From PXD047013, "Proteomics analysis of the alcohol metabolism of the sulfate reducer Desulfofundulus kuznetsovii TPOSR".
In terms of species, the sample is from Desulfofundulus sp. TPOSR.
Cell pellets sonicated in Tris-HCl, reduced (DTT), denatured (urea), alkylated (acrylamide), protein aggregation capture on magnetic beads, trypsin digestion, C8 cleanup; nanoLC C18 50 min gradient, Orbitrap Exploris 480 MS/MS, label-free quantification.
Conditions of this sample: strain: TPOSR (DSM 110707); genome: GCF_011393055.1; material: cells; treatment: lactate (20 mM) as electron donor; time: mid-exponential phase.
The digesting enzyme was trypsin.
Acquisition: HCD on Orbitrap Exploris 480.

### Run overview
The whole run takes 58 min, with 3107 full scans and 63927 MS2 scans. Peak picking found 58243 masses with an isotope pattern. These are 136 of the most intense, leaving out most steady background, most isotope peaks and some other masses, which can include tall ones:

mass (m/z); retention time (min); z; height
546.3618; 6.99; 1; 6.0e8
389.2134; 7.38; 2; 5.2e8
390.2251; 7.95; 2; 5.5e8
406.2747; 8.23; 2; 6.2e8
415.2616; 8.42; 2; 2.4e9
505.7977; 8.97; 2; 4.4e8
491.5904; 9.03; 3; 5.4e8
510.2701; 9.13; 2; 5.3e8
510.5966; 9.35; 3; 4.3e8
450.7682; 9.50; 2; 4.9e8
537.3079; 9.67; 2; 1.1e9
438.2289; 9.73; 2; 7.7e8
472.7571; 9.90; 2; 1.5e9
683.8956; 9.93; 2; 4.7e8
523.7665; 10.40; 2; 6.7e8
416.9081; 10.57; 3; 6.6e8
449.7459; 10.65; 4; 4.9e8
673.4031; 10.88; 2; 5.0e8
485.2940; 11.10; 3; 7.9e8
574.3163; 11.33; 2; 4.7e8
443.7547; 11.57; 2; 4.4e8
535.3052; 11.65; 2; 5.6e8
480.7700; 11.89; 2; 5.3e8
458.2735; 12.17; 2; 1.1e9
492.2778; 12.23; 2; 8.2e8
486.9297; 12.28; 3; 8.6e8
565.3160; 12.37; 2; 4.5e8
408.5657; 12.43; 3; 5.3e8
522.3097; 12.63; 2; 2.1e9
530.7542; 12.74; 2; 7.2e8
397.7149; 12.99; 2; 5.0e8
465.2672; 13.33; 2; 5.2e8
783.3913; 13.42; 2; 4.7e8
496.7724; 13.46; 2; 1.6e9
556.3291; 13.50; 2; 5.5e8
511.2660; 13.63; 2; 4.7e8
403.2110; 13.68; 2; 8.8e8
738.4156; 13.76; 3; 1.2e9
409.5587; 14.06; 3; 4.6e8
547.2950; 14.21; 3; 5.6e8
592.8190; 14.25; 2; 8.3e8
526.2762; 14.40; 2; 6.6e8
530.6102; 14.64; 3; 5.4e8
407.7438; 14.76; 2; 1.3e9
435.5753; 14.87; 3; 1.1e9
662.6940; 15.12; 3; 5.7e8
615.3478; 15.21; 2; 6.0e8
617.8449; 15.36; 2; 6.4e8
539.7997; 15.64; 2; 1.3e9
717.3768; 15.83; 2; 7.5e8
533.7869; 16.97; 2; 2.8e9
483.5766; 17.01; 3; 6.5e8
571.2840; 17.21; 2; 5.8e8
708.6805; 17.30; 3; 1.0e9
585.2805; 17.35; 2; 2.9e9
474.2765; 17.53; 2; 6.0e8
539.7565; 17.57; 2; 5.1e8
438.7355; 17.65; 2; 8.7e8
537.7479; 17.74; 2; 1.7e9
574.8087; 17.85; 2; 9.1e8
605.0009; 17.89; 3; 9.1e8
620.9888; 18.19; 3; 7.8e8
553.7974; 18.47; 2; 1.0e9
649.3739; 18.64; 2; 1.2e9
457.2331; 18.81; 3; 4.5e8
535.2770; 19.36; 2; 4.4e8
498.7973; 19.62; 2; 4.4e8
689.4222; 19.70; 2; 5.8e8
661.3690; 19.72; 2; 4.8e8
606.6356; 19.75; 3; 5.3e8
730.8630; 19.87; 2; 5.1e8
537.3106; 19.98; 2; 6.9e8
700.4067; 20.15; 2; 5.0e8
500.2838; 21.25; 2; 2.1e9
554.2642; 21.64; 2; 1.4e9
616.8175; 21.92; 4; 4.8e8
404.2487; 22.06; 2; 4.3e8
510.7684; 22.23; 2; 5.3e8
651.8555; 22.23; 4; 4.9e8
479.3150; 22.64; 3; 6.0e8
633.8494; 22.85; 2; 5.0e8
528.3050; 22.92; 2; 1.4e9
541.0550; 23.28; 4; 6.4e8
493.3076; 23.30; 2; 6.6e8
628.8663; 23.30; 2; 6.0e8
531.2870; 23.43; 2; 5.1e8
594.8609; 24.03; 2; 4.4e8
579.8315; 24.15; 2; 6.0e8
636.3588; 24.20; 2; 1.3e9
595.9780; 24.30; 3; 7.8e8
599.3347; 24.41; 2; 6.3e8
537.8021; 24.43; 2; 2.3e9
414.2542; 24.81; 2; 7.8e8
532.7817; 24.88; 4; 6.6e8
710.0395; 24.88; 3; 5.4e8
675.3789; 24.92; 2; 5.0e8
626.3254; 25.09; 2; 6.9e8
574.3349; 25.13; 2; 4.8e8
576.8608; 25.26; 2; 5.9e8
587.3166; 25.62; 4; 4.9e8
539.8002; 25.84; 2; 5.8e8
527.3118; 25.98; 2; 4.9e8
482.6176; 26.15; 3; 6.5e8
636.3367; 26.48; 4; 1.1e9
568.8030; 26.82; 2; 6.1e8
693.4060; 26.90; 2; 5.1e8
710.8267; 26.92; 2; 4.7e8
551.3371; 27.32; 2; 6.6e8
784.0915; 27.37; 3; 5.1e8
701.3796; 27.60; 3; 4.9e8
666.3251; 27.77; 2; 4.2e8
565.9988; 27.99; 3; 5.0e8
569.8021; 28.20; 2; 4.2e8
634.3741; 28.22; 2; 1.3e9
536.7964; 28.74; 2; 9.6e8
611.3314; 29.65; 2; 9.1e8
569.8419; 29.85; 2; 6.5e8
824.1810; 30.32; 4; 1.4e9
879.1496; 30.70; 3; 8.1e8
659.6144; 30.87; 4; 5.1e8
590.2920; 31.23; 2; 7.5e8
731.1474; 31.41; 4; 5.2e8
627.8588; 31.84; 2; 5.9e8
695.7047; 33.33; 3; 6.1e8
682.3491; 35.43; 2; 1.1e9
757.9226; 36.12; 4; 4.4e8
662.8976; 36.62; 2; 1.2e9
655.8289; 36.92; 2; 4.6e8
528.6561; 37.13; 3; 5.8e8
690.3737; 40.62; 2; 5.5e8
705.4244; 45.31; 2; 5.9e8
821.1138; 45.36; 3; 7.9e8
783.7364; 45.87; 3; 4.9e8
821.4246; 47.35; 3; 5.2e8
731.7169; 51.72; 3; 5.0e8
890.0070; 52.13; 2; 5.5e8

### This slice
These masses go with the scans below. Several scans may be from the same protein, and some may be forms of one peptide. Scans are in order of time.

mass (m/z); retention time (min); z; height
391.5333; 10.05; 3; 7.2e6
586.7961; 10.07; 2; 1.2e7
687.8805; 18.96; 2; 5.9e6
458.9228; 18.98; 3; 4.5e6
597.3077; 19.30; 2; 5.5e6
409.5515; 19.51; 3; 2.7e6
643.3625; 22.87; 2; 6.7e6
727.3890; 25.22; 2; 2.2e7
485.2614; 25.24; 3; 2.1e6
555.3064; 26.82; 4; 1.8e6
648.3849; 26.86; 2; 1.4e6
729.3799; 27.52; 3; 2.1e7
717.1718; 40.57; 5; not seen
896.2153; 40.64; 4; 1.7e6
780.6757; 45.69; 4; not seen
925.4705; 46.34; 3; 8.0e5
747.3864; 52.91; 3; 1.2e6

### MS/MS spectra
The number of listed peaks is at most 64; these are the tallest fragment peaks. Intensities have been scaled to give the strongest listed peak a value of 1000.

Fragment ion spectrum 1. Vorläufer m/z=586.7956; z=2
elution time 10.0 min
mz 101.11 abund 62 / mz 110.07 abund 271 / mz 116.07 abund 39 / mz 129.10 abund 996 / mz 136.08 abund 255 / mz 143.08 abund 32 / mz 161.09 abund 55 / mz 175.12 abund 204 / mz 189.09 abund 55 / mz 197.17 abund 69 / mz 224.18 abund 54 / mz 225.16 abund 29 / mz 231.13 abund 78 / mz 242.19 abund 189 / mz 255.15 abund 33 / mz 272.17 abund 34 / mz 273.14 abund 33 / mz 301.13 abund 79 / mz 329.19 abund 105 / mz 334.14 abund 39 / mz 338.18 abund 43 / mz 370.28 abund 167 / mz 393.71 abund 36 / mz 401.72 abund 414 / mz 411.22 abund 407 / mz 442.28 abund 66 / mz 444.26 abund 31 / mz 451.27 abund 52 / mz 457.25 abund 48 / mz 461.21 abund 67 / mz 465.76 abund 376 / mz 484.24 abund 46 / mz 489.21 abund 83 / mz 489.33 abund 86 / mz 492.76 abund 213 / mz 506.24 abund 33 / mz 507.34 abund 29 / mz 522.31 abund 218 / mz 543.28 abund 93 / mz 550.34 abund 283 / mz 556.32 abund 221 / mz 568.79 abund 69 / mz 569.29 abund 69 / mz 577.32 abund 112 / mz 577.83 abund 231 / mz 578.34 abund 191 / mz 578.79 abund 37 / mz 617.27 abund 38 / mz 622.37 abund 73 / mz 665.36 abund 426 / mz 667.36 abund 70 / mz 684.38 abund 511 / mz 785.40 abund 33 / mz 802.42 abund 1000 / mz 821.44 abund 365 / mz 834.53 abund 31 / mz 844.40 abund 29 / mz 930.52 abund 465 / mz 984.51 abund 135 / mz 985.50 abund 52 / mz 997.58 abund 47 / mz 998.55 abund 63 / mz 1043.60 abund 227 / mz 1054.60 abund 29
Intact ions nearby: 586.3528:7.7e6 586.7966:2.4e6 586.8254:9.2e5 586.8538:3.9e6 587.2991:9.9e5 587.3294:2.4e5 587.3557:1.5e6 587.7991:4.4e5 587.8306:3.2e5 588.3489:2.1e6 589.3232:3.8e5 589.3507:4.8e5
Likeliest peptide: STYHQNLGPR
Conf.: 99%
Protein: LarA-like N-terminal domain-containing protein (SAMN02745219_01411, A0A1M6F9H2, Desulfofundulus thermosubterraneus)
Fragment assignments:
| m/z | ion |
|---|---|
| 684.38 | y_6 |
| 411.22 | y_7 2+ |
| 821.44 | y_7 |
| 110.07 | immonium H |
| 136.08 | immonium Y |
| 556.32 | y_5 |
| 492.76 | y_8 2+ |
| 175.12 | y_1 |
| 984.51 | y_8 |
| 329.19 | y_3 |
| 543.28 | y_9 2+ |
| 489.21 | b_4 |
| 667.36 | y_6-NH3 |
| 461.21 | a_4 |
| 442.28 | y_4 |
| 189.09 | b_2 |
| 161.09 | a_2 |
| 484.24 | y_8-NH3 2+ |
| 334.14 | b_3-H2O |
| 617.27 | b_5 |
| 272.17 | y_2 |
| 255.15 | y_2-NH3 |
| 844.40 | b_7 |
Further peaks fit a co-eluting peptide: KLKHDVLYR (2+, m/z 586.35): b_2 242.19, y_2 338.18, b_3 370.28, y_3 451.27, b_4 507.34, y_4 550.34, b_5 622.37, y_5 665.36, y_6 802.42, y_7 930.52, y_8 1043.60

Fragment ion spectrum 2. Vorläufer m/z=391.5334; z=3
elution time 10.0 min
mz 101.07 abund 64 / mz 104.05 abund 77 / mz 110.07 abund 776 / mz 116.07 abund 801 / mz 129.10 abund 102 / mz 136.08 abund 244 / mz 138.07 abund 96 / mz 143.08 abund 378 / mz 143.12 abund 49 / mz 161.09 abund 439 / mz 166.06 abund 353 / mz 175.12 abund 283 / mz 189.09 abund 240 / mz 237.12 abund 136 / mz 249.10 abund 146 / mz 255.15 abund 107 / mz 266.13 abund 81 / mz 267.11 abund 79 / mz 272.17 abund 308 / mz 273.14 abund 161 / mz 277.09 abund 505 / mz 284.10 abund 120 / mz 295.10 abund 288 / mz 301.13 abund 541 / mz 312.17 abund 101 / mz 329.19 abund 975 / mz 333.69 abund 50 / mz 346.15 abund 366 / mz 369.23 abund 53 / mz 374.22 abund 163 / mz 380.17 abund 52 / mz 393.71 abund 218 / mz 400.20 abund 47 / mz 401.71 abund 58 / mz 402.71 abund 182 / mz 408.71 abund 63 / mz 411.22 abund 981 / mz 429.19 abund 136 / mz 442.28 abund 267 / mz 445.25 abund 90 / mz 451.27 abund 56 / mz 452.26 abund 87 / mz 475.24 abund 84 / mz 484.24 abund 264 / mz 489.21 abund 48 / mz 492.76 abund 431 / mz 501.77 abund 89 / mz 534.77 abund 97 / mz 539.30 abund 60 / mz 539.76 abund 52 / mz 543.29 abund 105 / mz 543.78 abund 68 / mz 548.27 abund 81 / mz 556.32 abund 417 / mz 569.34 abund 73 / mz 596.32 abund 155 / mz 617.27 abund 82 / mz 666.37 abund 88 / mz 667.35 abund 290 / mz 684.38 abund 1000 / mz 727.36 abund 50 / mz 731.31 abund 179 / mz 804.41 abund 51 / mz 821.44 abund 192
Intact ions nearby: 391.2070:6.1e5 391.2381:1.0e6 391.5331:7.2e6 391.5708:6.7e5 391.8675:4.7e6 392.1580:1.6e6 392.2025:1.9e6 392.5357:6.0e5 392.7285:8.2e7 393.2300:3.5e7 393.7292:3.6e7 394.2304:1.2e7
Same neutral mass as scan 1, in a different charge state and at about the same time. Shared peaks include scan 1's y_2, y_3, y_4, y_5, y_6, y_7, y_7 2+ and y_8 2+.
Likeliest peptide: STYHQNLGPR
Conf.: 99%
Protein: LarA-like N-terminal domain-containing protein (SAMN02745219_01411, A0A1M6F9H2, Desulfofundulus thermosubterraneus)
Fragment assignments:
| m/z | ion |
|---|---|
| 684.38 | y_6 |
| 411.22 | y_7 2+ |
| 329.19 | y_3 |
| 110.07 | immonium H |
| 301.13 | int. YH |
| 161.09 | a_2 |
| 492.76 | y_8 2+ |
| 556.32 | y_5 |
| 272.17 | y_2 |
| 667.35 | y_6-NH3 |
| 175.12 | y_1 |
| 442.28 | y_4 |
| 484.24 | y_8-NH3 2+ |
| 136.08 | immonium Y |
| 189.09 | b_2 |
| 821.44 | y_7 |
| 402.71 | y_7-NH3 2+ |
| 731.31 | b_6 |
| 273.14 | int. YH-CO |
| 429.19 | int. YHQ |
| 255.15 | y_2-NH3 |
| 312.17 | y_3-NH3 |
| 534.77 | y_9-NH3 2+ |
| 617.27 | b_5 |
| 266.13 | int. HQ |
| 101.07 | immonium Q |
| 539.30 | y_5-NH3 |
| 804.41 | y_7-NH3 |
| 489.21 | b_4 |

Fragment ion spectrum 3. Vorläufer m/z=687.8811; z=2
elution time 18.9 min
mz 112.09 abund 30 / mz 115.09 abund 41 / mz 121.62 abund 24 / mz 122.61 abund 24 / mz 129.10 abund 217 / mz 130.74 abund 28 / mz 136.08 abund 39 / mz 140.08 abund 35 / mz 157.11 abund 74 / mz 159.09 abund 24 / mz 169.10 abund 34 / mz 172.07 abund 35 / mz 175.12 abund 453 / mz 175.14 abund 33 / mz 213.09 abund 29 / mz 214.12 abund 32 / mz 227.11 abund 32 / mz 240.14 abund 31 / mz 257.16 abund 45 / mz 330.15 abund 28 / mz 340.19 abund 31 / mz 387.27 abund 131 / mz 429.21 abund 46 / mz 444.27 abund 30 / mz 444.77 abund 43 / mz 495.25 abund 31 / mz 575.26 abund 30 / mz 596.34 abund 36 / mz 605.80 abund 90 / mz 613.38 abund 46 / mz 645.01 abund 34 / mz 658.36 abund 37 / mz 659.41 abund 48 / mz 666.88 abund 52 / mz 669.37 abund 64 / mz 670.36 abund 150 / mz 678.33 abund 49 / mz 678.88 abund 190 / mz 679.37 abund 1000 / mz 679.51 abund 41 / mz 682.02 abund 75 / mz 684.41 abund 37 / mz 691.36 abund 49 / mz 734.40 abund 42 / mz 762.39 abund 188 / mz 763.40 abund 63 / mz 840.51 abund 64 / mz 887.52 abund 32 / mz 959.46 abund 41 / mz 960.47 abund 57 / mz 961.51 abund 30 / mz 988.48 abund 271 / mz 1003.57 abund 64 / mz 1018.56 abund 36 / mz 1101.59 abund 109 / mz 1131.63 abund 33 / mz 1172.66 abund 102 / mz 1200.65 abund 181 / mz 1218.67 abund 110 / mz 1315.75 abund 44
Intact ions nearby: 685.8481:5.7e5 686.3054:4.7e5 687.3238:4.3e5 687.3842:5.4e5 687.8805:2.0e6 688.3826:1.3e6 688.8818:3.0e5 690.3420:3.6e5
Likeliest peptide: RSQYGVAPELVR
Conf.: 99%
Protein: LarA-like N-terminal domain-containing protein (SAMN02745219_01411, A0A1M6F9H2, Desulfofundulus thermosubterraneus)
Fragment assignments:
| m/z | ion |
|---|---|
| 679.37 | parent-NH3 2+ |
| 175.12 | y_1 |
| 988.48 | b_9 |
| 678.88 | parent-H2O 2+ |
| 762.39 | b_7 |
| 1200.65 | b_11 |
| 387.27 | y_3 |
| 1218.67 | y_11 |
| 1101.59 | b_10 |
| 1172.66 | a_11 |
| 157.11 | y_1-H2O |
| 840.51 | y_8 |
| 1003.57 | y_9 |
| 691.36 | b_6 |
| 613.38 | y_5 |
| 257.16 | y_2-NH3 |
| 734.40 | a_7 |
| 136.08 | immonium Y |
| 684.41 | y_6 |
| 596.34 | y_5-NH3 |
| 169.10 | int. AP |
| 1131.63 | y_10 |
| 227.11 | int. PE |
| 340.19 | int. PEL |
| 112.09 | immonium R-NH3 |
| 575.26 | b_5-NH3 |

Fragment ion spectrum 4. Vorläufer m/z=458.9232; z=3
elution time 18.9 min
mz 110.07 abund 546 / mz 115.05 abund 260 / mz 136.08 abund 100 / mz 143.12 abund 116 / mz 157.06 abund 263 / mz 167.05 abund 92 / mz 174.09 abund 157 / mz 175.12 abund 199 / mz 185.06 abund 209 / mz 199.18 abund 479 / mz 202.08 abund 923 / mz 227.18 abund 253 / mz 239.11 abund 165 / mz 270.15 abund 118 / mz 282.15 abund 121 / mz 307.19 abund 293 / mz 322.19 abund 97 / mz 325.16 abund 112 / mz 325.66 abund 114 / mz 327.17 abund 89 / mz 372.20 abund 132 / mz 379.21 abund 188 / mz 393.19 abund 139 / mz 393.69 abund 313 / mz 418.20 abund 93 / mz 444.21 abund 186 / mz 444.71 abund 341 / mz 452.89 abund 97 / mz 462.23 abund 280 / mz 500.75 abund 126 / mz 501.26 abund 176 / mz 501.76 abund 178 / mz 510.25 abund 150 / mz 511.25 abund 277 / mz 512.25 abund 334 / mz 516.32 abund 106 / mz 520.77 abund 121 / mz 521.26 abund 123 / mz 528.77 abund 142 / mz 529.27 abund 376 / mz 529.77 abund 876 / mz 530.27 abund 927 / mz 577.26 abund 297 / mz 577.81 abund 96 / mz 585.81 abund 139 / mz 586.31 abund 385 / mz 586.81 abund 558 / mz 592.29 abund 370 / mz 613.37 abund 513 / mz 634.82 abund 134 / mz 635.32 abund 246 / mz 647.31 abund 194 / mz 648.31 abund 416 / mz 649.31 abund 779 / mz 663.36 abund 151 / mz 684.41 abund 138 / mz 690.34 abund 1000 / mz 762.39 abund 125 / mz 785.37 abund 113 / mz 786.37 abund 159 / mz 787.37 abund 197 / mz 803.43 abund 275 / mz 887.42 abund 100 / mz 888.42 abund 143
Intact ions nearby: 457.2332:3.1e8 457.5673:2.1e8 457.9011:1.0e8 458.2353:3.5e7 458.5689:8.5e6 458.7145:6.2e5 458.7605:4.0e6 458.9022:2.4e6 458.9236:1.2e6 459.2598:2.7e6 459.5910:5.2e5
The same neutral mass as scan 3, at another charge and at about the same time. The peaks in common include that scan's b_7, y_1, y_5 and y_6.
Likeliest peptide: RSQYGVAPELVR
Conf.: 90%
Protein: LarA-like N-terminal domain-containing protein (SAMN02745219_01411, A0A1M6F9H2, Desulfofundulus thermosubterraneus)
Fragment assignments:
| m/z | ion |
|---|---|
| 613.37 | y_5 |
| 592.29 | b_5 |
| 307.19 | y_5 2+ |
| 175.12 | y_1 |
| 684.41 | y_6 |
| 372.20 | b_3 |
| 762.39 | b_7 |
| 516.32 | y_4 |
| 136.08 | immonium Y |

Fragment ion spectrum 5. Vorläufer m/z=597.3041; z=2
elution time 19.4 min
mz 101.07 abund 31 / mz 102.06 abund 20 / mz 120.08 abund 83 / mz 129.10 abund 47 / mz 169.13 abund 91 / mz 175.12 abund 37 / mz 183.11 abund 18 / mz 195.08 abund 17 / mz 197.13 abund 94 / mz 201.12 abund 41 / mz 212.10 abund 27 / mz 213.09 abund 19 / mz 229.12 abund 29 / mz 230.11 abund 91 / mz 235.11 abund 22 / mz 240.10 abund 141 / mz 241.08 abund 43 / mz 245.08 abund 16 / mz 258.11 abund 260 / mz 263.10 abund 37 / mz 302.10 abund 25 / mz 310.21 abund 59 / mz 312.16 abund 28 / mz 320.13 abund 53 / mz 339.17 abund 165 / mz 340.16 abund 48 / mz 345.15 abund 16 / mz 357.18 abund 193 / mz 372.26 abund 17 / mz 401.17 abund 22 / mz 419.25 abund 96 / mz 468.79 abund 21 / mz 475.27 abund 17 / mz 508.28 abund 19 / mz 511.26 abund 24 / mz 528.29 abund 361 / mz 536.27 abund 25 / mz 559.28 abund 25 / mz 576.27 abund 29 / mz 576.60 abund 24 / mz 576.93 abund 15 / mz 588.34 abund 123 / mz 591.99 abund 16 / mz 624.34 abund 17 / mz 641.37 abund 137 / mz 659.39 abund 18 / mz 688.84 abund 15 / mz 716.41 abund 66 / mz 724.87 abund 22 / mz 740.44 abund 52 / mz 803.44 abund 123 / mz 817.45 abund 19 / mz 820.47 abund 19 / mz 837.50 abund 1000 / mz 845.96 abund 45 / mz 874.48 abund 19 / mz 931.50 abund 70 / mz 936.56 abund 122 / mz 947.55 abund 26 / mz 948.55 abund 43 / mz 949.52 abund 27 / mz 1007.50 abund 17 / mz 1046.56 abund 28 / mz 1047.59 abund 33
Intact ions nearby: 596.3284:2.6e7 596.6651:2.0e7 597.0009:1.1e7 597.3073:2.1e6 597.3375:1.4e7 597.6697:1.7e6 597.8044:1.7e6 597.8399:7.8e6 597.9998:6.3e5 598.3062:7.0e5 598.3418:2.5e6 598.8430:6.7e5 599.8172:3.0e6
Likeliest peptide: FDGASGALNVSR
Conf.: 99%
Protein: LarA-like N-terminal domain-containing protein (SAMN02745219_01411, A0A1M6F9H2, Desulfofundulus thermosubterraneus)
Fragment assignments:
| m/z | ion |
|---|---|
| 641.37 | y_6-H2O |
| 803.44 | y_8 |
| 120.08 | immonium F |
| 931.50 | y_10 |
| 716.41 | y_7 |
| 320.13 | b_3 |
| 263.10 | b_2 |
| 175.12 | y_1 |
| 235.11 | a_2 |
| 874.48 | y_9 |
| 659.39 | y_6 |
| 475.27 | y_4 |

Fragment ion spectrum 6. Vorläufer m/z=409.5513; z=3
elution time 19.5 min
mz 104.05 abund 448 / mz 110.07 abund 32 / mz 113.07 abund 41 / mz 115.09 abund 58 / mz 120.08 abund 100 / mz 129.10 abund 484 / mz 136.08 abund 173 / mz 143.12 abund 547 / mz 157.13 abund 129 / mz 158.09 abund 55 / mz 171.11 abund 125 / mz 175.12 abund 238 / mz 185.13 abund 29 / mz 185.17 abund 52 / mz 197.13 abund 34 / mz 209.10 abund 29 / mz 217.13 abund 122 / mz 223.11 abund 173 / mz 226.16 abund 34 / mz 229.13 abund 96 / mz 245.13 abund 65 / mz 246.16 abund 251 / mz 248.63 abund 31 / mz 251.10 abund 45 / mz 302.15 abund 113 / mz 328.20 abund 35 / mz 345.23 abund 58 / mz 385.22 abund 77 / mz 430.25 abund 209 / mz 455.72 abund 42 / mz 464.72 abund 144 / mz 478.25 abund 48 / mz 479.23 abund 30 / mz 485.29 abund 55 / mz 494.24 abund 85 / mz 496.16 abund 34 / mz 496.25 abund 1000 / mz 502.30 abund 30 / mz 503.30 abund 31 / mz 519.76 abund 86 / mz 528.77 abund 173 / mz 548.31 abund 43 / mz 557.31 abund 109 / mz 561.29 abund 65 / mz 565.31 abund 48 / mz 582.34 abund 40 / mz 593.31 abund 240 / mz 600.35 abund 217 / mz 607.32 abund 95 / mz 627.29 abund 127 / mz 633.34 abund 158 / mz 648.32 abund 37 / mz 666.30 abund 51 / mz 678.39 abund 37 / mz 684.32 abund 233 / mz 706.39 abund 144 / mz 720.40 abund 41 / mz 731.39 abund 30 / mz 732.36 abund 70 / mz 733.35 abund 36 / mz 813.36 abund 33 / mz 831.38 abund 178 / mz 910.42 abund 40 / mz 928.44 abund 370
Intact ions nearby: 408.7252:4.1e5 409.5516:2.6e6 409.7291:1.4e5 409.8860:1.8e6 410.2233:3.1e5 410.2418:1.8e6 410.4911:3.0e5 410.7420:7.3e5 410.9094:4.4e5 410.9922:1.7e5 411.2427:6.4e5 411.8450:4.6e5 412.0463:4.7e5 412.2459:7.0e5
Likeliest peptide: AVKPFGMSYAR
Conf.: 99%
Protein: LarA-like N-terminal domain-containing protein (SAMN02745219_01411, A0A1M6F9H2, Desulfofundulus thermosubterraneus)
Fragment assignments:
| m/z | ion |
|---|---|
| 496.25 | y_4 |
| 143.12 | a_2 |
| 104.05 | immonium M |
| 928.44 | y_8 |
| 246.16 | y_2 |
| 175.12 | y_1 |
| 684.32 | y_6 |
| 600.35 | b_6 |
| 430.25 | int. KPFG |
| 831.38 | y_7 |
| 223.11 | int. SY-CO |
| 136.08 | immonium Y |
| 528.77 | y_9 2+ |
| 464.72 | y_8 2+ |
| 627.29 | y_5 |
| 171.11 | b_2 |
| 217.13 | int. PF-CO |
| 302.15 | int. PFG |
| 120.08 | immonium F |
| 229.13 | y_2-NH3 |
| 519.76 | y_9-H2O 2+ |
| 245.13 | int. PF |
| 158.09 | y_1-NH3 |
| 666.30 | y_6-H2O |
| 478.25 | y_4-H2O |
| 251.10 | int. SY |
| 455.72 | y_8-H2O 2+ |
| 582.34 | b_6-H2O |
| 910.42 | y_8-H2O |
| 226.16 | int. KP |
| 248.63 | y_4 2+ |
| 731.39 | b_7 |
| 479.23 | y_4-NH3 |

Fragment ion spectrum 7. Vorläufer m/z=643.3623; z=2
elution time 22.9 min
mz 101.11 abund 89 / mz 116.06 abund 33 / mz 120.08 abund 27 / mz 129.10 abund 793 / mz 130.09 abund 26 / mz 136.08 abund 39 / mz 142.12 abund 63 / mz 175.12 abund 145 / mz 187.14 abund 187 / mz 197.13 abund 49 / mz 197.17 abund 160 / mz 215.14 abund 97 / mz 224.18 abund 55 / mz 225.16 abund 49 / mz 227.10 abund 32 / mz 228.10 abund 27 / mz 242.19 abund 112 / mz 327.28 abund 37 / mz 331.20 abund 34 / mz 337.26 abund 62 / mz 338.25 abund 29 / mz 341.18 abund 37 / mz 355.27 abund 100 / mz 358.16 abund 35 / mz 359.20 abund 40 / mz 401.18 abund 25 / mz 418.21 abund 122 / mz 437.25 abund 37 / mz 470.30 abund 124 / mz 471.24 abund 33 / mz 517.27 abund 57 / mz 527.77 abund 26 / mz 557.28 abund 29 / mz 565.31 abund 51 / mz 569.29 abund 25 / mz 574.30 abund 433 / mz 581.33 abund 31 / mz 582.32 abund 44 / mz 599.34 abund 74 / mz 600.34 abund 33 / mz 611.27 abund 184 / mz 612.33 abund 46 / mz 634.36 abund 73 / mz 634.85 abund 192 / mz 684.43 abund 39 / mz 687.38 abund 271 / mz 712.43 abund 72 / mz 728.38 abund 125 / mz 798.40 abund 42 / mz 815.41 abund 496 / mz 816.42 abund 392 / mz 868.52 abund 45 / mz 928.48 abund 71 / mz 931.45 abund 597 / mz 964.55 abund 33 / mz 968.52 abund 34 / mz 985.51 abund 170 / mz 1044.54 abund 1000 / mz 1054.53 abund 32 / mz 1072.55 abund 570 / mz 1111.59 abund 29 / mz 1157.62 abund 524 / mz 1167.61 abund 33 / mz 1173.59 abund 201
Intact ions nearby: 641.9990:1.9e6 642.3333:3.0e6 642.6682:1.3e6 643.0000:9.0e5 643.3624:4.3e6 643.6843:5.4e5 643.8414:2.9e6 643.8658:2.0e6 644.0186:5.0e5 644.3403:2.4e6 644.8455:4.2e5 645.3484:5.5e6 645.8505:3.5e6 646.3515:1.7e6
Likeliest peptide: LLKDEEAAAVAR
Conf.: 70%
Fragment assignments:
| m/z | ion |
|---|---|
| 931.45 | y_9 |
| 816.42 | y_8 |
| 687.38 | y_7 |
| 634.85 | parent-NH3 2+ |
| 175.12 | y_1 |
| 728.38 | b_6 |
| 470.30 | b_4 |
| 355.27 | b_3 |
| 101.11 | immonium K |
| 599.34 | b_5 |
| 634.36 | parent-H2O 2+ |
| 337.26 | b_3-H2O |
| 582.32 | b_5-NH3 |
| 798.40 | y_8-H2O |
| 327.28 | a_3 |
| 471.24 | b_9 2+ |
| 581.33 | b_5-H2O |
| 1111.59 | b_11 |
| 338.25 | b_3-NH3 |

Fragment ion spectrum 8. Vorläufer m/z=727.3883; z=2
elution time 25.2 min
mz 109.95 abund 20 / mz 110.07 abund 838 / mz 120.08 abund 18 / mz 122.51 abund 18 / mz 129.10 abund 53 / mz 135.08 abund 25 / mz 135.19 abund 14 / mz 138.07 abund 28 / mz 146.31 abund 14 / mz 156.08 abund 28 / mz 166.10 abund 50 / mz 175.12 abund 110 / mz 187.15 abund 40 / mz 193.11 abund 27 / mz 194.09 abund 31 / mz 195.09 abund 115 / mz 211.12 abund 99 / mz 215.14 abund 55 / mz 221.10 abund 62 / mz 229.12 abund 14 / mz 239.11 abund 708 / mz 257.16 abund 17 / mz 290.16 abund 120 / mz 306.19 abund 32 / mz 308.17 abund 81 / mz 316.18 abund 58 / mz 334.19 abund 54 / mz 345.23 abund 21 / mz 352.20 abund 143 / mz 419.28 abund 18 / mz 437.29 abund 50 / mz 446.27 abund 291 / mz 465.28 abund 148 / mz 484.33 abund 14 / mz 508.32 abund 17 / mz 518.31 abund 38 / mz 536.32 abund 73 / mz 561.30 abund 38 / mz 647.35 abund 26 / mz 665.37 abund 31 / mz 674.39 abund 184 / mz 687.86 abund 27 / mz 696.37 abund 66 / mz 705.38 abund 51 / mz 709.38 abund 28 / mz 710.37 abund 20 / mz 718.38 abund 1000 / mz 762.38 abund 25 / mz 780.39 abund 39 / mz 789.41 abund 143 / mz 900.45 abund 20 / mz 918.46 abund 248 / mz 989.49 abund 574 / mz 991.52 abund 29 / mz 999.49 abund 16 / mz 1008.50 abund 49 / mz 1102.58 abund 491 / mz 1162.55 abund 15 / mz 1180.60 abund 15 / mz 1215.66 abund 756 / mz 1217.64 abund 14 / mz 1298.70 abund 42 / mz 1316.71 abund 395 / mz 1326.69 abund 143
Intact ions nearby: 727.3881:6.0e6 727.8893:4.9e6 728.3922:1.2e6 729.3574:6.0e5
Likeliest peptide: HTLLAEDLDTAVR
Conf.: 99%
Protein: LarA-like N-terminal domain-containing protein (SAMN02745219_01411, A0A1M6F9H2, Desulfofundulus thermosubterraneus)
Fragment assignments:
| m/z | ion |
|---|---|
| 718.38 | parent-H2O 2+ |
| 110.07 | immonium H |
| 1215.66 | y_11 |
| 239.11 | b_2 |
| 989.49 | y_9 |
| 1102.58 | y_10 |
| 1316.71 | y_12 |
| 446.27 | y_4 |
| 918.46 | y_8 |
| 674.39 | y_6 |
| 465.28 | b_4 |
| 352.20 | b_3 |
| 789.41 | y_7 |
| 175.12 | y_1 |
| 211.12 | a_2 |
| 536.32 | b_5 |
| 221.10 | b_2-H2O |
| 215.14 | int. TL |
| 334.19 | b_3-H2O |
| 437.29 | a_4 |
| 1008.50 | b_9 |
| 1298.70 | y_12-H2O |
| 187.15 | int. TL-CO |
| 780.39 | b_7 |
| 561.30 | y_5 |
| 518.31 | b_5-H2O |
| 665.37 | b_6 |
| 647.35 | b_6-H2O |
| 762.38 | b_7-H2O |
| 345.23 | y_3 |
| 900.45 | y_8-H2O |
| 257.16 | y_2-NH3 |
| 508.32 | a_5 |
| 1180.60 | b_11 |
| 229.12 | int. DL |

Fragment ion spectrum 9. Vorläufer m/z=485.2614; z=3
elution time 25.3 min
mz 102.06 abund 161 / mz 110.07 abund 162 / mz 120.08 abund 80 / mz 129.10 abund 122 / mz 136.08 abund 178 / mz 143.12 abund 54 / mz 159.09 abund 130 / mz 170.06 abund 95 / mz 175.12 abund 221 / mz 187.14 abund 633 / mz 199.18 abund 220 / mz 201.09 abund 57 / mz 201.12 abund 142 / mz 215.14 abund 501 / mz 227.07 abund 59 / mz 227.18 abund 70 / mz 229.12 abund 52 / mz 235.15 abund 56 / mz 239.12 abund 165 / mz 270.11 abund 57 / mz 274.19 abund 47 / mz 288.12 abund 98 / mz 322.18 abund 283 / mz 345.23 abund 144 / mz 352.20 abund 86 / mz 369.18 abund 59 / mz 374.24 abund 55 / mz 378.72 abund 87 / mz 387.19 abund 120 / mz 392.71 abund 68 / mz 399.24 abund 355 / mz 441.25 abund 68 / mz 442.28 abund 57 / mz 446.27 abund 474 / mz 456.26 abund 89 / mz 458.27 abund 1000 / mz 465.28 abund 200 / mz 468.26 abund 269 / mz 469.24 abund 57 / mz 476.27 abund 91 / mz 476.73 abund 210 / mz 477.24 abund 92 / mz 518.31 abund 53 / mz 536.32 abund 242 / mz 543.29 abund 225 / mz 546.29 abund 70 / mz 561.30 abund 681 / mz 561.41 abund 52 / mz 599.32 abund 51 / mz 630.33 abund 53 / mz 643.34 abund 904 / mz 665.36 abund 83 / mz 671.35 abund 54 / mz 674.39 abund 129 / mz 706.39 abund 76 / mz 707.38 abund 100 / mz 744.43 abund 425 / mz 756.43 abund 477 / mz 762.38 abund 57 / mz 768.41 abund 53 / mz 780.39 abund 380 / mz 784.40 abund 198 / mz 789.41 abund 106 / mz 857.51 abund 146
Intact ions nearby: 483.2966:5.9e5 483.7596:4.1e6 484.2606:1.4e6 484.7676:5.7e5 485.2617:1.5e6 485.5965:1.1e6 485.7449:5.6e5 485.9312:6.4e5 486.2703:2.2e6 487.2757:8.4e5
Same neutral mass as scan 8, at another charge and at about the same time. Shared peaks include that scan's b_6, b_7, y_1, y_3, y_4, y_5, y_6 and y_7.
Likeliest peptide: HTLLAEDLDTAVR
Conf.: 99%
Protein: LarA-like N-terminal domain-containing protein (SAMN02745219_01411, A0A1M6F9H2, Desulfofundulus thermosubterraneus)
Fragment assignments:
| m/z | ion |
|---|---|
| 561.30 | y_5 |
| 446.27 | y_4 |
| 780.39 | b_7 |
| 536.32 | b_5 |
| 543.29 | y_5-H2O |
| 175.12 | y_1 |
| 465.28 | b_4 |
| 239.12 | b_2 |
| 110.07 | immonium H |
| 102.06 | immonium E |
| 345.23 | y_3 |
| 674.39 | y_6 |
| 387.19 | int. DTAV |
| 789.41 | y_7 |
| 288.12 | int. DTA |
| 352.20 | b_3 |
| 665.36 | b_6 |
| 270.11 | int. DTA-H2O |
| 762.38 | b_7-H2O |
| 518.31 | b_5-H2O |
| 599.32 | y_11-H2O 2+ |
| 274.19 | y_2 |

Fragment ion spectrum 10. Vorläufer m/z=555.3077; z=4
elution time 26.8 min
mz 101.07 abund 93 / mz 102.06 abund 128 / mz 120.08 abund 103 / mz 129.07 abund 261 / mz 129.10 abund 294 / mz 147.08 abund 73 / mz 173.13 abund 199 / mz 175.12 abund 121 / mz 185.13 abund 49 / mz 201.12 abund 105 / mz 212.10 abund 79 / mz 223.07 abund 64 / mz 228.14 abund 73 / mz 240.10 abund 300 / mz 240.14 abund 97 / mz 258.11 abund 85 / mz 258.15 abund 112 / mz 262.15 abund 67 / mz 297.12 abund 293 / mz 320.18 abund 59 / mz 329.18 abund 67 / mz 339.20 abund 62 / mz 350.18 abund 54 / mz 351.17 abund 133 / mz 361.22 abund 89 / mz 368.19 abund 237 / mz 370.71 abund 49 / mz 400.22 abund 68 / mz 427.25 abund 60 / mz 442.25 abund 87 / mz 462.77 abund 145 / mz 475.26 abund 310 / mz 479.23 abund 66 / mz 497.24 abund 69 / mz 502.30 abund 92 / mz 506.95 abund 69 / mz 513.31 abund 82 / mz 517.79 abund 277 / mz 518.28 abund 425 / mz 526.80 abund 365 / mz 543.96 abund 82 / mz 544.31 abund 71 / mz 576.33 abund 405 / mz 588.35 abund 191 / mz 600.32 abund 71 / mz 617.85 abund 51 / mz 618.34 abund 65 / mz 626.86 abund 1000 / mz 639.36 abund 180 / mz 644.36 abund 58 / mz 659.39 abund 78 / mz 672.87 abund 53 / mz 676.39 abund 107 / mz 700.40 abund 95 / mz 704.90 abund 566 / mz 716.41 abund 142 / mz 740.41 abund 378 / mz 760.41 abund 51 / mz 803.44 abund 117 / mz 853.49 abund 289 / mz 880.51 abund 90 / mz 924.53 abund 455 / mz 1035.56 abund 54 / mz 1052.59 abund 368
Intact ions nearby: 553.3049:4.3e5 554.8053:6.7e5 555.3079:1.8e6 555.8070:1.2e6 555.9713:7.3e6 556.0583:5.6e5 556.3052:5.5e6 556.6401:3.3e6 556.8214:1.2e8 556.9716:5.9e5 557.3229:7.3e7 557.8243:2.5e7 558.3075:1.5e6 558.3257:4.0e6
Against scan 5, this peptide measures about 1024.61 Da heavier. The peaks in common include scan 5's y_1, y_4, y_6, y_7 and y_8.
Likeliest peptide: RVAGTDKILAFDGASGALNVSR
Conf.: 90%
Protein: LarA-like N-terminal domain-containing protein (SAMN02745219_01411, A0A1M6F9H2, Desulfofundulus thermosubterraneus)
Fragment assignments:
| m/z | ion |
|---|---|
| 475.26 | y_4 |
| 588.35 | y_5 |
| 716.41 | y_7 |
| 175.12 | y_1 |
| 803.44 | y_8 |
| 120.08 | b_2-NH3 2+ |
| 361.22 | y_3 |
| 513.31 | b_10 2+ |
| 659.39 | y_6 |
| 600.32 | b_6 |
| 262.15 | y_2 |
| 644.36 | b_12 2+ |
| 672.87 | b_13 2+ |
Further peaks fit a co-eluting peptide: EQGVTVQALTHEVVR (3+, m/z 555.97): b_2 258.11, y_4 502.30, y_5 639.36, y_6 740.41, y_7 853.49, y_8 924.53, y_9 1052.59

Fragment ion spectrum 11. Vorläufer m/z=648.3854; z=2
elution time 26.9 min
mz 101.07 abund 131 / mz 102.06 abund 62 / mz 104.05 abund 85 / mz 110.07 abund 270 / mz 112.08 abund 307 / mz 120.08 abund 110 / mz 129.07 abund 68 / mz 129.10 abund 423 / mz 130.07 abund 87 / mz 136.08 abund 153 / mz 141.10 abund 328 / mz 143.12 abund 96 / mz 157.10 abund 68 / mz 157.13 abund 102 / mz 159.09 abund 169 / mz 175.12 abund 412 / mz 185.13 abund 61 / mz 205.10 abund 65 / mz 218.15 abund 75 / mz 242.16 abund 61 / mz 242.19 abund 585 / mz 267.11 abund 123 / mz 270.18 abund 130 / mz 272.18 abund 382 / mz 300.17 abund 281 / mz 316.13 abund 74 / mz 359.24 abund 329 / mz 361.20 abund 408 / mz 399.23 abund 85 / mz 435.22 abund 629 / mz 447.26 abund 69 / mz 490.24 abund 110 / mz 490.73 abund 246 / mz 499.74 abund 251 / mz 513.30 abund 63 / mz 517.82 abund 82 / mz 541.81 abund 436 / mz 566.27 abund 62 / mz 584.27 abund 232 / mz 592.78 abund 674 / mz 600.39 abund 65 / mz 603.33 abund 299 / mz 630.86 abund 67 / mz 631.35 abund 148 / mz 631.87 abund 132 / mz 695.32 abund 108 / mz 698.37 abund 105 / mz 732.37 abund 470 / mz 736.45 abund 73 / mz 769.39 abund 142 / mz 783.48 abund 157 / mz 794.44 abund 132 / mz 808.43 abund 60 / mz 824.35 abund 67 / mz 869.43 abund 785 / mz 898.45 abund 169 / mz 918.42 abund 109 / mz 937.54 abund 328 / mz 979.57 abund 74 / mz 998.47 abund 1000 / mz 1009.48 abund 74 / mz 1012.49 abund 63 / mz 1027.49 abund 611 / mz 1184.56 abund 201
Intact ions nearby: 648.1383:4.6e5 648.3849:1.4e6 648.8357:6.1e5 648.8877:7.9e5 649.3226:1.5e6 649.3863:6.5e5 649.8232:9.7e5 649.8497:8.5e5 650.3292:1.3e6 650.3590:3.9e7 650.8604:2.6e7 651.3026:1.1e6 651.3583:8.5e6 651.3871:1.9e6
Likeliest peptide: WIGRPIVDIAR
Conf.: 45%
Protein: Pyrophosphatase PpaX (SAMN02745219_03477, A0A1M6MMG3, Desulfofundulus thermosubterraneus), if the peptide is right
Fragment assignments:
| m/z | ion |
|---|---|
| 175.12 | y_1 |
| 272.18 | a_2 |
| 359.24 | y_3 |
| 937.54 | b_8 |
| 300.17 | b_2 |
| 159.09 | immonium W |
| 783.48 | y_7 |
| 979.57 | y_9-NH3 |
| 513.30 | b_4 |

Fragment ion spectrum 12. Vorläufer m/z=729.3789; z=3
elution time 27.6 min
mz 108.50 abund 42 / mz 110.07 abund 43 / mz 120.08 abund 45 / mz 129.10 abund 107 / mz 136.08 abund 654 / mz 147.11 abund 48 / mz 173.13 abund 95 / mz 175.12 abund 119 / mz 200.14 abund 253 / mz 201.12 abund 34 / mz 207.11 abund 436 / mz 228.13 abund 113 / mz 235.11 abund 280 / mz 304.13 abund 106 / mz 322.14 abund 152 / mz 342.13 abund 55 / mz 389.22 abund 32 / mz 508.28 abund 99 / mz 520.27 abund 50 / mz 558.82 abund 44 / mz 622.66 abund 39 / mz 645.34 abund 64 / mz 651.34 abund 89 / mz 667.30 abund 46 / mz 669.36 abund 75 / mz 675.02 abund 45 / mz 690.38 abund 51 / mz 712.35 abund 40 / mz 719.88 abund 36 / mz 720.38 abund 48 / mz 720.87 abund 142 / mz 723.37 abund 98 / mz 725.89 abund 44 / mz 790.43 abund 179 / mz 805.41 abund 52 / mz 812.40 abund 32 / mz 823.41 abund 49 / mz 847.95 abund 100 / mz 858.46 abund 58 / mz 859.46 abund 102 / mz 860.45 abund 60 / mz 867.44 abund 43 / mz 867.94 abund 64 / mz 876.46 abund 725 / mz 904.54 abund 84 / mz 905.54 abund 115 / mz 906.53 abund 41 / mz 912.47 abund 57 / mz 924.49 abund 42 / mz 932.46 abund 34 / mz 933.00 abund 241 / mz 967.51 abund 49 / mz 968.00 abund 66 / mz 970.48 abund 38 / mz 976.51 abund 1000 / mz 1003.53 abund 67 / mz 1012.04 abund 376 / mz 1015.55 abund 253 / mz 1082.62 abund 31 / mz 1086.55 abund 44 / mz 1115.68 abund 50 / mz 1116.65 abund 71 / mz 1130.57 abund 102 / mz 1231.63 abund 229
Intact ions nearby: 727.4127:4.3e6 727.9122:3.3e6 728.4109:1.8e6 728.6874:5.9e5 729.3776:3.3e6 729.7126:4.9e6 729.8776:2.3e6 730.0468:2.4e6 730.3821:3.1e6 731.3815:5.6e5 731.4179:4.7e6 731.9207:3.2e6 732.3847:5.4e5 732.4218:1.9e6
Likeliest peptide: unassigned
Several fragments fit a peptide of similar m/z: NITDPLDAVGNTTK (2+, m/z 729.88): y_1 147.11, b_2 228.13, y_5 520.27, y_7 690.38, y_8 805.41, y_10 1015.55, y_11 1130.57

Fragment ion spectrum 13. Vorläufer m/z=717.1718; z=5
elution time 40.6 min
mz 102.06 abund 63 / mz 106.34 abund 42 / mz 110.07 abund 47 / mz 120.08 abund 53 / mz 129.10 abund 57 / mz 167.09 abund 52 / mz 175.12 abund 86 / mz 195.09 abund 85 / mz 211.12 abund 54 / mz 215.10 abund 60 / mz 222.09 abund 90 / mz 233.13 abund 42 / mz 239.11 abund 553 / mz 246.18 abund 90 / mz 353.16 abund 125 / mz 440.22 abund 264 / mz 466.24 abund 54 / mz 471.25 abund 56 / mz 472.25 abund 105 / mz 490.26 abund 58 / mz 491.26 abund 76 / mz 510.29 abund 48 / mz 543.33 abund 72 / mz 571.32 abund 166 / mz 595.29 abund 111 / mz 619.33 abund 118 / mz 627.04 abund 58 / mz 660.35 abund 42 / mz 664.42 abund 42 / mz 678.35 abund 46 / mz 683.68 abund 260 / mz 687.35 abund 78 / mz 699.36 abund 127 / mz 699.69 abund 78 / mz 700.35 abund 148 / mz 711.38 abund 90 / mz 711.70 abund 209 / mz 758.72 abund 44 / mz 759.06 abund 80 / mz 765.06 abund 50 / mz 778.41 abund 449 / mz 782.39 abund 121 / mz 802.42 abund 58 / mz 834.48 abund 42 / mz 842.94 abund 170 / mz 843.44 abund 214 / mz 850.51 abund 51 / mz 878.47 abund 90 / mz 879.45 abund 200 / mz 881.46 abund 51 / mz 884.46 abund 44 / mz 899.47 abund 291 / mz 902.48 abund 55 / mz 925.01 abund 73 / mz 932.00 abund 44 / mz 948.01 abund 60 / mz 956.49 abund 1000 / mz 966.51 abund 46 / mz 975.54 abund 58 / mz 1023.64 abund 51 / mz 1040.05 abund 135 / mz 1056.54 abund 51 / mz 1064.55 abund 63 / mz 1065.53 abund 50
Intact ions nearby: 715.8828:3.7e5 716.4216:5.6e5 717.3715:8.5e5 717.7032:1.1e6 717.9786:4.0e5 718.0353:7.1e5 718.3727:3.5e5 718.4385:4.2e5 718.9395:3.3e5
Likeliest peptide: VDLSMIKPGDSVNVLGSHHGFTLLGGAPYAEMLR
Conf.: 60%
Protein: LarA-like N-terminal domain-containing protein (SAMN02745219_01411, A0A1M6F9H2, Desulfofundulus thermosubterraneus), if the peptide is right
Fragment assignments:
| m/z | ion |
|---|---|
| 440.22 | y_7 2+ |
| 879.45 | y_7 |
| 782.39 | y_6 |
| 619.33 | y_5 |
| 175.12 | y_1 |
| 102.06 | immonium E |
| 215.10 | b_2 |
| 802.42 | b_23 3+ |
| 120.08 | immonium F |
| 1056.54 | b_10 |
| 110.07 | immonium H |

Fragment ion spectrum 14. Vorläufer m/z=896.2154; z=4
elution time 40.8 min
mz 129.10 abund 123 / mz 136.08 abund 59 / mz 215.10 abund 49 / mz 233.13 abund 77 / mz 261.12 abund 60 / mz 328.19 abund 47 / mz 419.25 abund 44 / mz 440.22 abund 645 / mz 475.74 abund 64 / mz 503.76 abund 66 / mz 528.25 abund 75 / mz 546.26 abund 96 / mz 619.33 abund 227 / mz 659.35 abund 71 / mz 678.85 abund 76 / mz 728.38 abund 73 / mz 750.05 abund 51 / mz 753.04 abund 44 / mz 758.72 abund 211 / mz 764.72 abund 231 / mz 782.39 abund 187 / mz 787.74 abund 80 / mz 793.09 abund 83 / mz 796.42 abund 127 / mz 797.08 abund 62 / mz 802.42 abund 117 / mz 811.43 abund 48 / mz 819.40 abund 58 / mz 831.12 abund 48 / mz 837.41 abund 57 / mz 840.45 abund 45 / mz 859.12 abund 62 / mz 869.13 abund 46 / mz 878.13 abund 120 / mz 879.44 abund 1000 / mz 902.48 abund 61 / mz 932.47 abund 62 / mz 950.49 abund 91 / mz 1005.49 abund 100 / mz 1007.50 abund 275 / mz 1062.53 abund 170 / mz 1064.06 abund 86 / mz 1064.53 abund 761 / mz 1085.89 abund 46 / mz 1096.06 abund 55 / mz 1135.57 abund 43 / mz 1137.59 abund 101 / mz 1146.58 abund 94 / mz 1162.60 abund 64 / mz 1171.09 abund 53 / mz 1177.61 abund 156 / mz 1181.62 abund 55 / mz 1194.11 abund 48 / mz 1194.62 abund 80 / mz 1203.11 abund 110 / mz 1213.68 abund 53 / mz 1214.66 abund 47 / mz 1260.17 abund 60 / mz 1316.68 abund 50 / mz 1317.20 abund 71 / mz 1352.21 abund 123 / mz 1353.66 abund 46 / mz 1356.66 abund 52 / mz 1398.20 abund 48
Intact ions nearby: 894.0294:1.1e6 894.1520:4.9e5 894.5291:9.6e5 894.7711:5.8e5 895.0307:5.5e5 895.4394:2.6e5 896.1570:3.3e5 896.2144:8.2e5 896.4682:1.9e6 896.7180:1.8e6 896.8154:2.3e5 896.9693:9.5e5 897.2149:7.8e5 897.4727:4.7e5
Likeliest peptide: VDLSMIKPGDSVNVLGSHHGFTLLGGAPYAEMLR
Conf.: 99%
Protein: LarA-like N-terminal domain-containing protein (SAMN02745219_01411, A0A1M6F9H2, Desulfofundulus thermosubterraneus)
Fragment assignments:
| m/z | ion |
|---|---|
| 879.44 | y_7 |
| 1064.53 | y_10 |
| 440.22 | y_7 2+ |
| 1007.50 | y_9 |
| 764.72 | b_22 3+ |
| 619.33 | y_5 |
| 782.39 | y_6 |
| 1177.61 | y_11 |
| 1352.21 | b_27 2+ |
| 878.13 | b_26 3+ |
| 802.42 | b_23 3+ |
| 1203.11 | b_23 2+ |
| 1137.59 | b_22-H2O 2+ |
| 546.26 | b_5 |
| 1146.58 | b_22 2+ |
| 950.49 | y_8 |
| 1064.06 | y_20 2+ |
| 1194.62 | b_23-NH3 2+ |
| 233.13 | int. PY-CO |
| 678.85 | b_13 2+ |
| 528.25 | b_5-H2O |
| 728.38 | b_14 2+ |
| 659.35 | b_6 |
| 475.74 | y_8 2+ |
| 932.47 | y_27 3+ |
| 859.12 | b_25 3+ |
| 261.12 | int. PY |
| 136.08 | immonium Y |
| 1096.06 | b_21 2+ |
| 1316.68 | b_26 2+ |
| 215.10 | b_2 |
| 1398.20 | y_27 2+ |
| 1194.11 | b_23-H2O 2+ |
| 328.19 | b_3 |
| 419.25 | y_3 |

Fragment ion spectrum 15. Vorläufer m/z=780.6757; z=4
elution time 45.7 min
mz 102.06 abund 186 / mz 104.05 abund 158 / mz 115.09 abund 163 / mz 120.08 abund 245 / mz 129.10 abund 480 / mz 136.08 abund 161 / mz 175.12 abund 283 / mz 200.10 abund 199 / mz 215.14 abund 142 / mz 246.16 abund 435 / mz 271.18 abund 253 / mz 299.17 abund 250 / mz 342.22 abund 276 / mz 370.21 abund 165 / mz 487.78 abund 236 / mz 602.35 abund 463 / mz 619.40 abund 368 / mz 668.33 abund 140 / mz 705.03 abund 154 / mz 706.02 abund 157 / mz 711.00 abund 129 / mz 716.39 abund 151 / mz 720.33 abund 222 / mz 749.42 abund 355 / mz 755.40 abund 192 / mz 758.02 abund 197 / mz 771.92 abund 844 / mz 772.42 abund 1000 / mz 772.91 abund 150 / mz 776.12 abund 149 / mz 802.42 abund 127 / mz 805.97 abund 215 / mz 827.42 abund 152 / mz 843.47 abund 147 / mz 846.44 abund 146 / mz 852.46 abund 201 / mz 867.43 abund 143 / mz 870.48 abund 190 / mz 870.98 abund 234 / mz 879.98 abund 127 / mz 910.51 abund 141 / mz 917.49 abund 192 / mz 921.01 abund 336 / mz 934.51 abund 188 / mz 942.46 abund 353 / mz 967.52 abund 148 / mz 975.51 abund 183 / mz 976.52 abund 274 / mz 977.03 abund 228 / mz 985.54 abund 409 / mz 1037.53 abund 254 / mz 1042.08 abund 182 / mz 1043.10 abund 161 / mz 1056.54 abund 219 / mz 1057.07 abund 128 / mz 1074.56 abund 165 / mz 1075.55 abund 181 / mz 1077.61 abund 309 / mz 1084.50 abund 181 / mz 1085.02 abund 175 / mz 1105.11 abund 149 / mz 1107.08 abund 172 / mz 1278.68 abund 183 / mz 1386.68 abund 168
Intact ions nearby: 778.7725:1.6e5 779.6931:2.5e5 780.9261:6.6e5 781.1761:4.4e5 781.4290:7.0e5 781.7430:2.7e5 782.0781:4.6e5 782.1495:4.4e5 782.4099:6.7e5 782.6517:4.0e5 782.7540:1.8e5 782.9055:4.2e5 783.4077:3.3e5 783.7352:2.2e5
Likeliest peptide: AAGVAPVDEGIAIDTEIGTLYGIKKIYDAR
Conf.: 90%
Protein: a variant or close relative of LarA-like N-terminal domain-containing protein (SAMN02745219_01411, A0A1M6F9H2, Desulfofundulus thermosubterraneus)
Fragment assignments:
| m/z | ion |
|---|---|
| 246.16 | y_2 |
| 749.42 | y_13 2+ |
| 921.01 | y_16 2+ |
| 175.12 | y_1 |
| 342.22 | a_5 |
| 271.18 | a_4 |
| 299.17 | b_4 |
| 870.98 | y_15 2+ 13C |
| 805.97 | y_14 2+ |
| 200.10 | b_3 |
| 917.49 | y_25 3+ |
| 870.48 | y_15 2+ |
| 102.06 | immonium E |
| 370.21 | b_5 |
| 115.09 | a_2 |
| 136.08 | immonium Y |
| 867.43 | b_10 |

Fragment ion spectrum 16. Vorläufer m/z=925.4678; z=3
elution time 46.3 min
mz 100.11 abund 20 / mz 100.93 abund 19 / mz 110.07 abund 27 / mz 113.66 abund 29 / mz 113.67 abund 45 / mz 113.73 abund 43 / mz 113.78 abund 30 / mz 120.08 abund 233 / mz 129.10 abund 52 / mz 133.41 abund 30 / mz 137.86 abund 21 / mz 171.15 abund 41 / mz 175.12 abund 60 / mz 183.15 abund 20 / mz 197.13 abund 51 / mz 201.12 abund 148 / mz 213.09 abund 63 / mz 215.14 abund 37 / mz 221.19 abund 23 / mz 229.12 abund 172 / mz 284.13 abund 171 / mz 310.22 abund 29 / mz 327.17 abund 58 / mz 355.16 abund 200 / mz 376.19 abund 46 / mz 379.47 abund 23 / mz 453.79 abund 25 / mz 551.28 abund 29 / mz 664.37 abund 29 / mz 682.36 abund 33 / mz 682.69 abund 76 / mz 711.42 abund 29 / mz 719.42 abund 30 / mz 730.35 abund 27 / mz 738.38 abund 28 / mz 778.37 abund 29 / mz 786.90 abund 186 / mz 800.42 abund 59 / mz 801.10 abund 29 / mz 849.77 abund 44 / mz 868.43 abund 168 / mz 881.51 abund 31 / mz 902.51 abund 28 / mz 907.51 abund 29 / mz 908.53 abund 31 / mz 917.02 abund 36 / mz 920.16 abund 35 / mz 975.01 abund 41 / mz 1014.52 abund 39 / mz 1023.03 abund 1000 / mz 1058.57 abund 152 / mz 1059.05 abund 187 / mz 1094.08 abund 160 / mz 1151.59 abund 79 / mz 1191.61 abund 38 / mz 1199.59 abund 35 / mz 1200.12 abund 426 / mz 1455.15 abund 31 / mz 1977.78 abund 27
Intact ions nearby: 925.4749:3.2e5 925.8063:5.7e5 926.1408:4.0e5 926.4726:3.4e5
Likeliest peptide: DLFPDAAPVIYPGENGLEMIREATR
Conf.: 90%
Protein: LarA-like N-terminal domain-containing protein (SAMN02745219_01411, A0A1M6F9H2, Desulfofundulus thermosubterraneus)
Fragment assignments:
| m/z | ion |
|---|---|
| 1023.03 | y_18 2+ |
| 1200.12 | y_22 2+ |
| 120.08 | immonium F |
| 355.16 | int. PDAA |
| 786.90 | y_14 2+ |
| 229.12 | b_2 |
| 284.13 | int. PDA |
| 868.43 | y_15 2+ |
| 1094.08 | y_20 2+ |
| 1058.57 | y_19 2+ |
| 201.12 | a_2 |
| 1151.59 | y_21 2+ |
| 213.09 | int. PD |
| 175.12 | y_1 |
| 197.13 | int. PV |
| 376.19 | b_3 |
| 1014.52 | y_18-NH3 2+ |
| 1191.61 | y_22-NH3 2+ |
| 310.22 | int. PVI |
| 551.28 | y_9-NH3 2+ |
| 778.37 | y_14-NH3 2+ |
| 738.38 | y_13 2+ |
| 730.35 | b_7 |

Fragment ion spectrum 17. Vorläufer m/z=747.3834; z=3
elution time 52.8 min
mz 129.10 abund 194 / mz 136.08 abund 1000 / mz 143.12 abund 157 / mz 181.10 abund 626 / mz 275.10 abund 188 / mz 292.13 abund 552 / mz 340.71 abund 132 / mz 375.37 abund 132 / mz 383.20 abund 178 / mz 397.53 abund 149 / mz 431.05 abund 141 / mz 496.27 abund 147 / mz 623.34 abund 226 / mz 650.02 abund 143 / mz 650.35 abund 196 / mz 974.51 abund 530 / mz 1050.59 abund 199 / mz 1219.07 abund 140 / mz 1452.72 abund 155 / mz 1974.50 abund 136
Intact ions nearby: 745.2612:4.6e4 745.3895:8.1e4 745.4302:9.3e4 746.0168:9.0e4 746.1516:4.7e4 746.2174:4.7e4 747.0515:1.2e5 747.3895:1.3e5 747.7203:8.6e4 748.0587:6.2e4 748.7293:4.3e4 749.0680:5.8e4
Likeliest peptide: YQPDGLLESWADLKSFLEK at M+1
Conf.: 60%
Protein: Pyrophosphatase PpaX (SAMN02745219_03477, A0A1M6MMG3, Desulfofundulus thermosubterraneus), if the peptide is right
Fragment assignments:
| m/z | ion |
|---|---|
| 136.08 | immonium Y |
| 292.13 | b_2 |
| 974.51 | y_17 2+ |
| 623.34 | y_5 |
| 1050.59 | y_9 |
| 129.10 | y_1-H2O |
| 275.10 | b_2-NH3 |
| 1452.72 | y_12 |

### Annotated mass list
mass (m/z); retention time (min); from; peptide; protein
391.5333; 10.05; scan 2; STYHQNLGPR; LarA-like N-terminal domain-containing protein (A0A1M6F9H2)
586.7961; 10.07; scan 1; STYHQNLGPR; LarA-like N-terminal domain-containing protein (A0A1M6F9H2)
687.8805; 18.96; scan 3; RSQYGVAPELVR; LarA-like N-terminal domain-containing protein (A0A1M6F9H2)
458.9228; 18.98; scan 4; RSQYGVAPELVR; LarA-like N-terminal domain-containing protein (A0A1M6F9H2)
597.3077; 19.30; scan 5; FDGASGALNVSR; LarA-like N-terminal domain-containing protein (A0A1M6F9H2)
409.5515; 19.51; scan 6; AVKPFGMSYAR; LarA-like N-terminal domain-containing protein (A0A1M6F9H2)
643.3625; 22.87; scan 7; LLKDEEAAAVAR (uncertain); -
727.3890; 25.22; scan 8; HTLLAEDLDTAVR; LarA-like N-terminal domain-containing protein (A0A1M6F9H2)
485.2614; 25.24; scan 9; HTLLAEDLDTAVR; LarA-like N-terminal domain-containing protein (A0A1M6F9H2)
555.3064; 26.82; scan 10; RVAGTDKILAFDGASGALNVSR; LarA-like N-terminal domain-containing protein (A0A1M6F9H2)
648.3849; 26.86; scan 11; WIGRPIVDIAR (only a guess); Pyrophosphatase PpaX (A0A1M6MMG3), if the peptide is right
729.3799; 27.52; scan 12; not assigned; -
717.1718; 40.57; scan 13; VDLSMIKPGDSVNVLGSHHGFTLLGGAPYAEMLR (uncertain); LarA-like N-terminal domain-containing protein (A0A1M6F9H2), if the peptide is right
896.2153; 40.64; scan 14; VDLSMIKPGDSVNVLGSHHGFTLLGGAPYAEMLR; LarA-like N-terminal domain-containing protein (A0A1M6F9H2)
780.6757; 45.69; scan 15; AAGVAPVDEGIAIDTEIGTLYGIKKIYDAR; a variant or close relative of LarA-like N-terminal domain-containing protein (A0A1M6F9H2)
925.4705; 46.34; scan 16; DLFPDAAPVIYPGENGLEMIREATR; LarA-like N-terminal domain-containing protein (A0A1M6F9H2)
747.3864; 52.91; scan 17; YQPDGLLESWADLKSFLEK at M+1 (uncertain); Pyrophosphatase PpaX (A0A1M6MMG3), if the peptide is right

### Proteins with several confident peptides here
- Scans 1, 2, 3, 4, 5, 6, 8, 9, 10, 14, 15 and 16: 9 peptides of LarA-like N-terminal domain-containing protein (SAMN02745219_01411, A0A1M6F9H2, Desulfofundulus thermosubterraneus) or of its close relatives. Scan 13 may belong here too.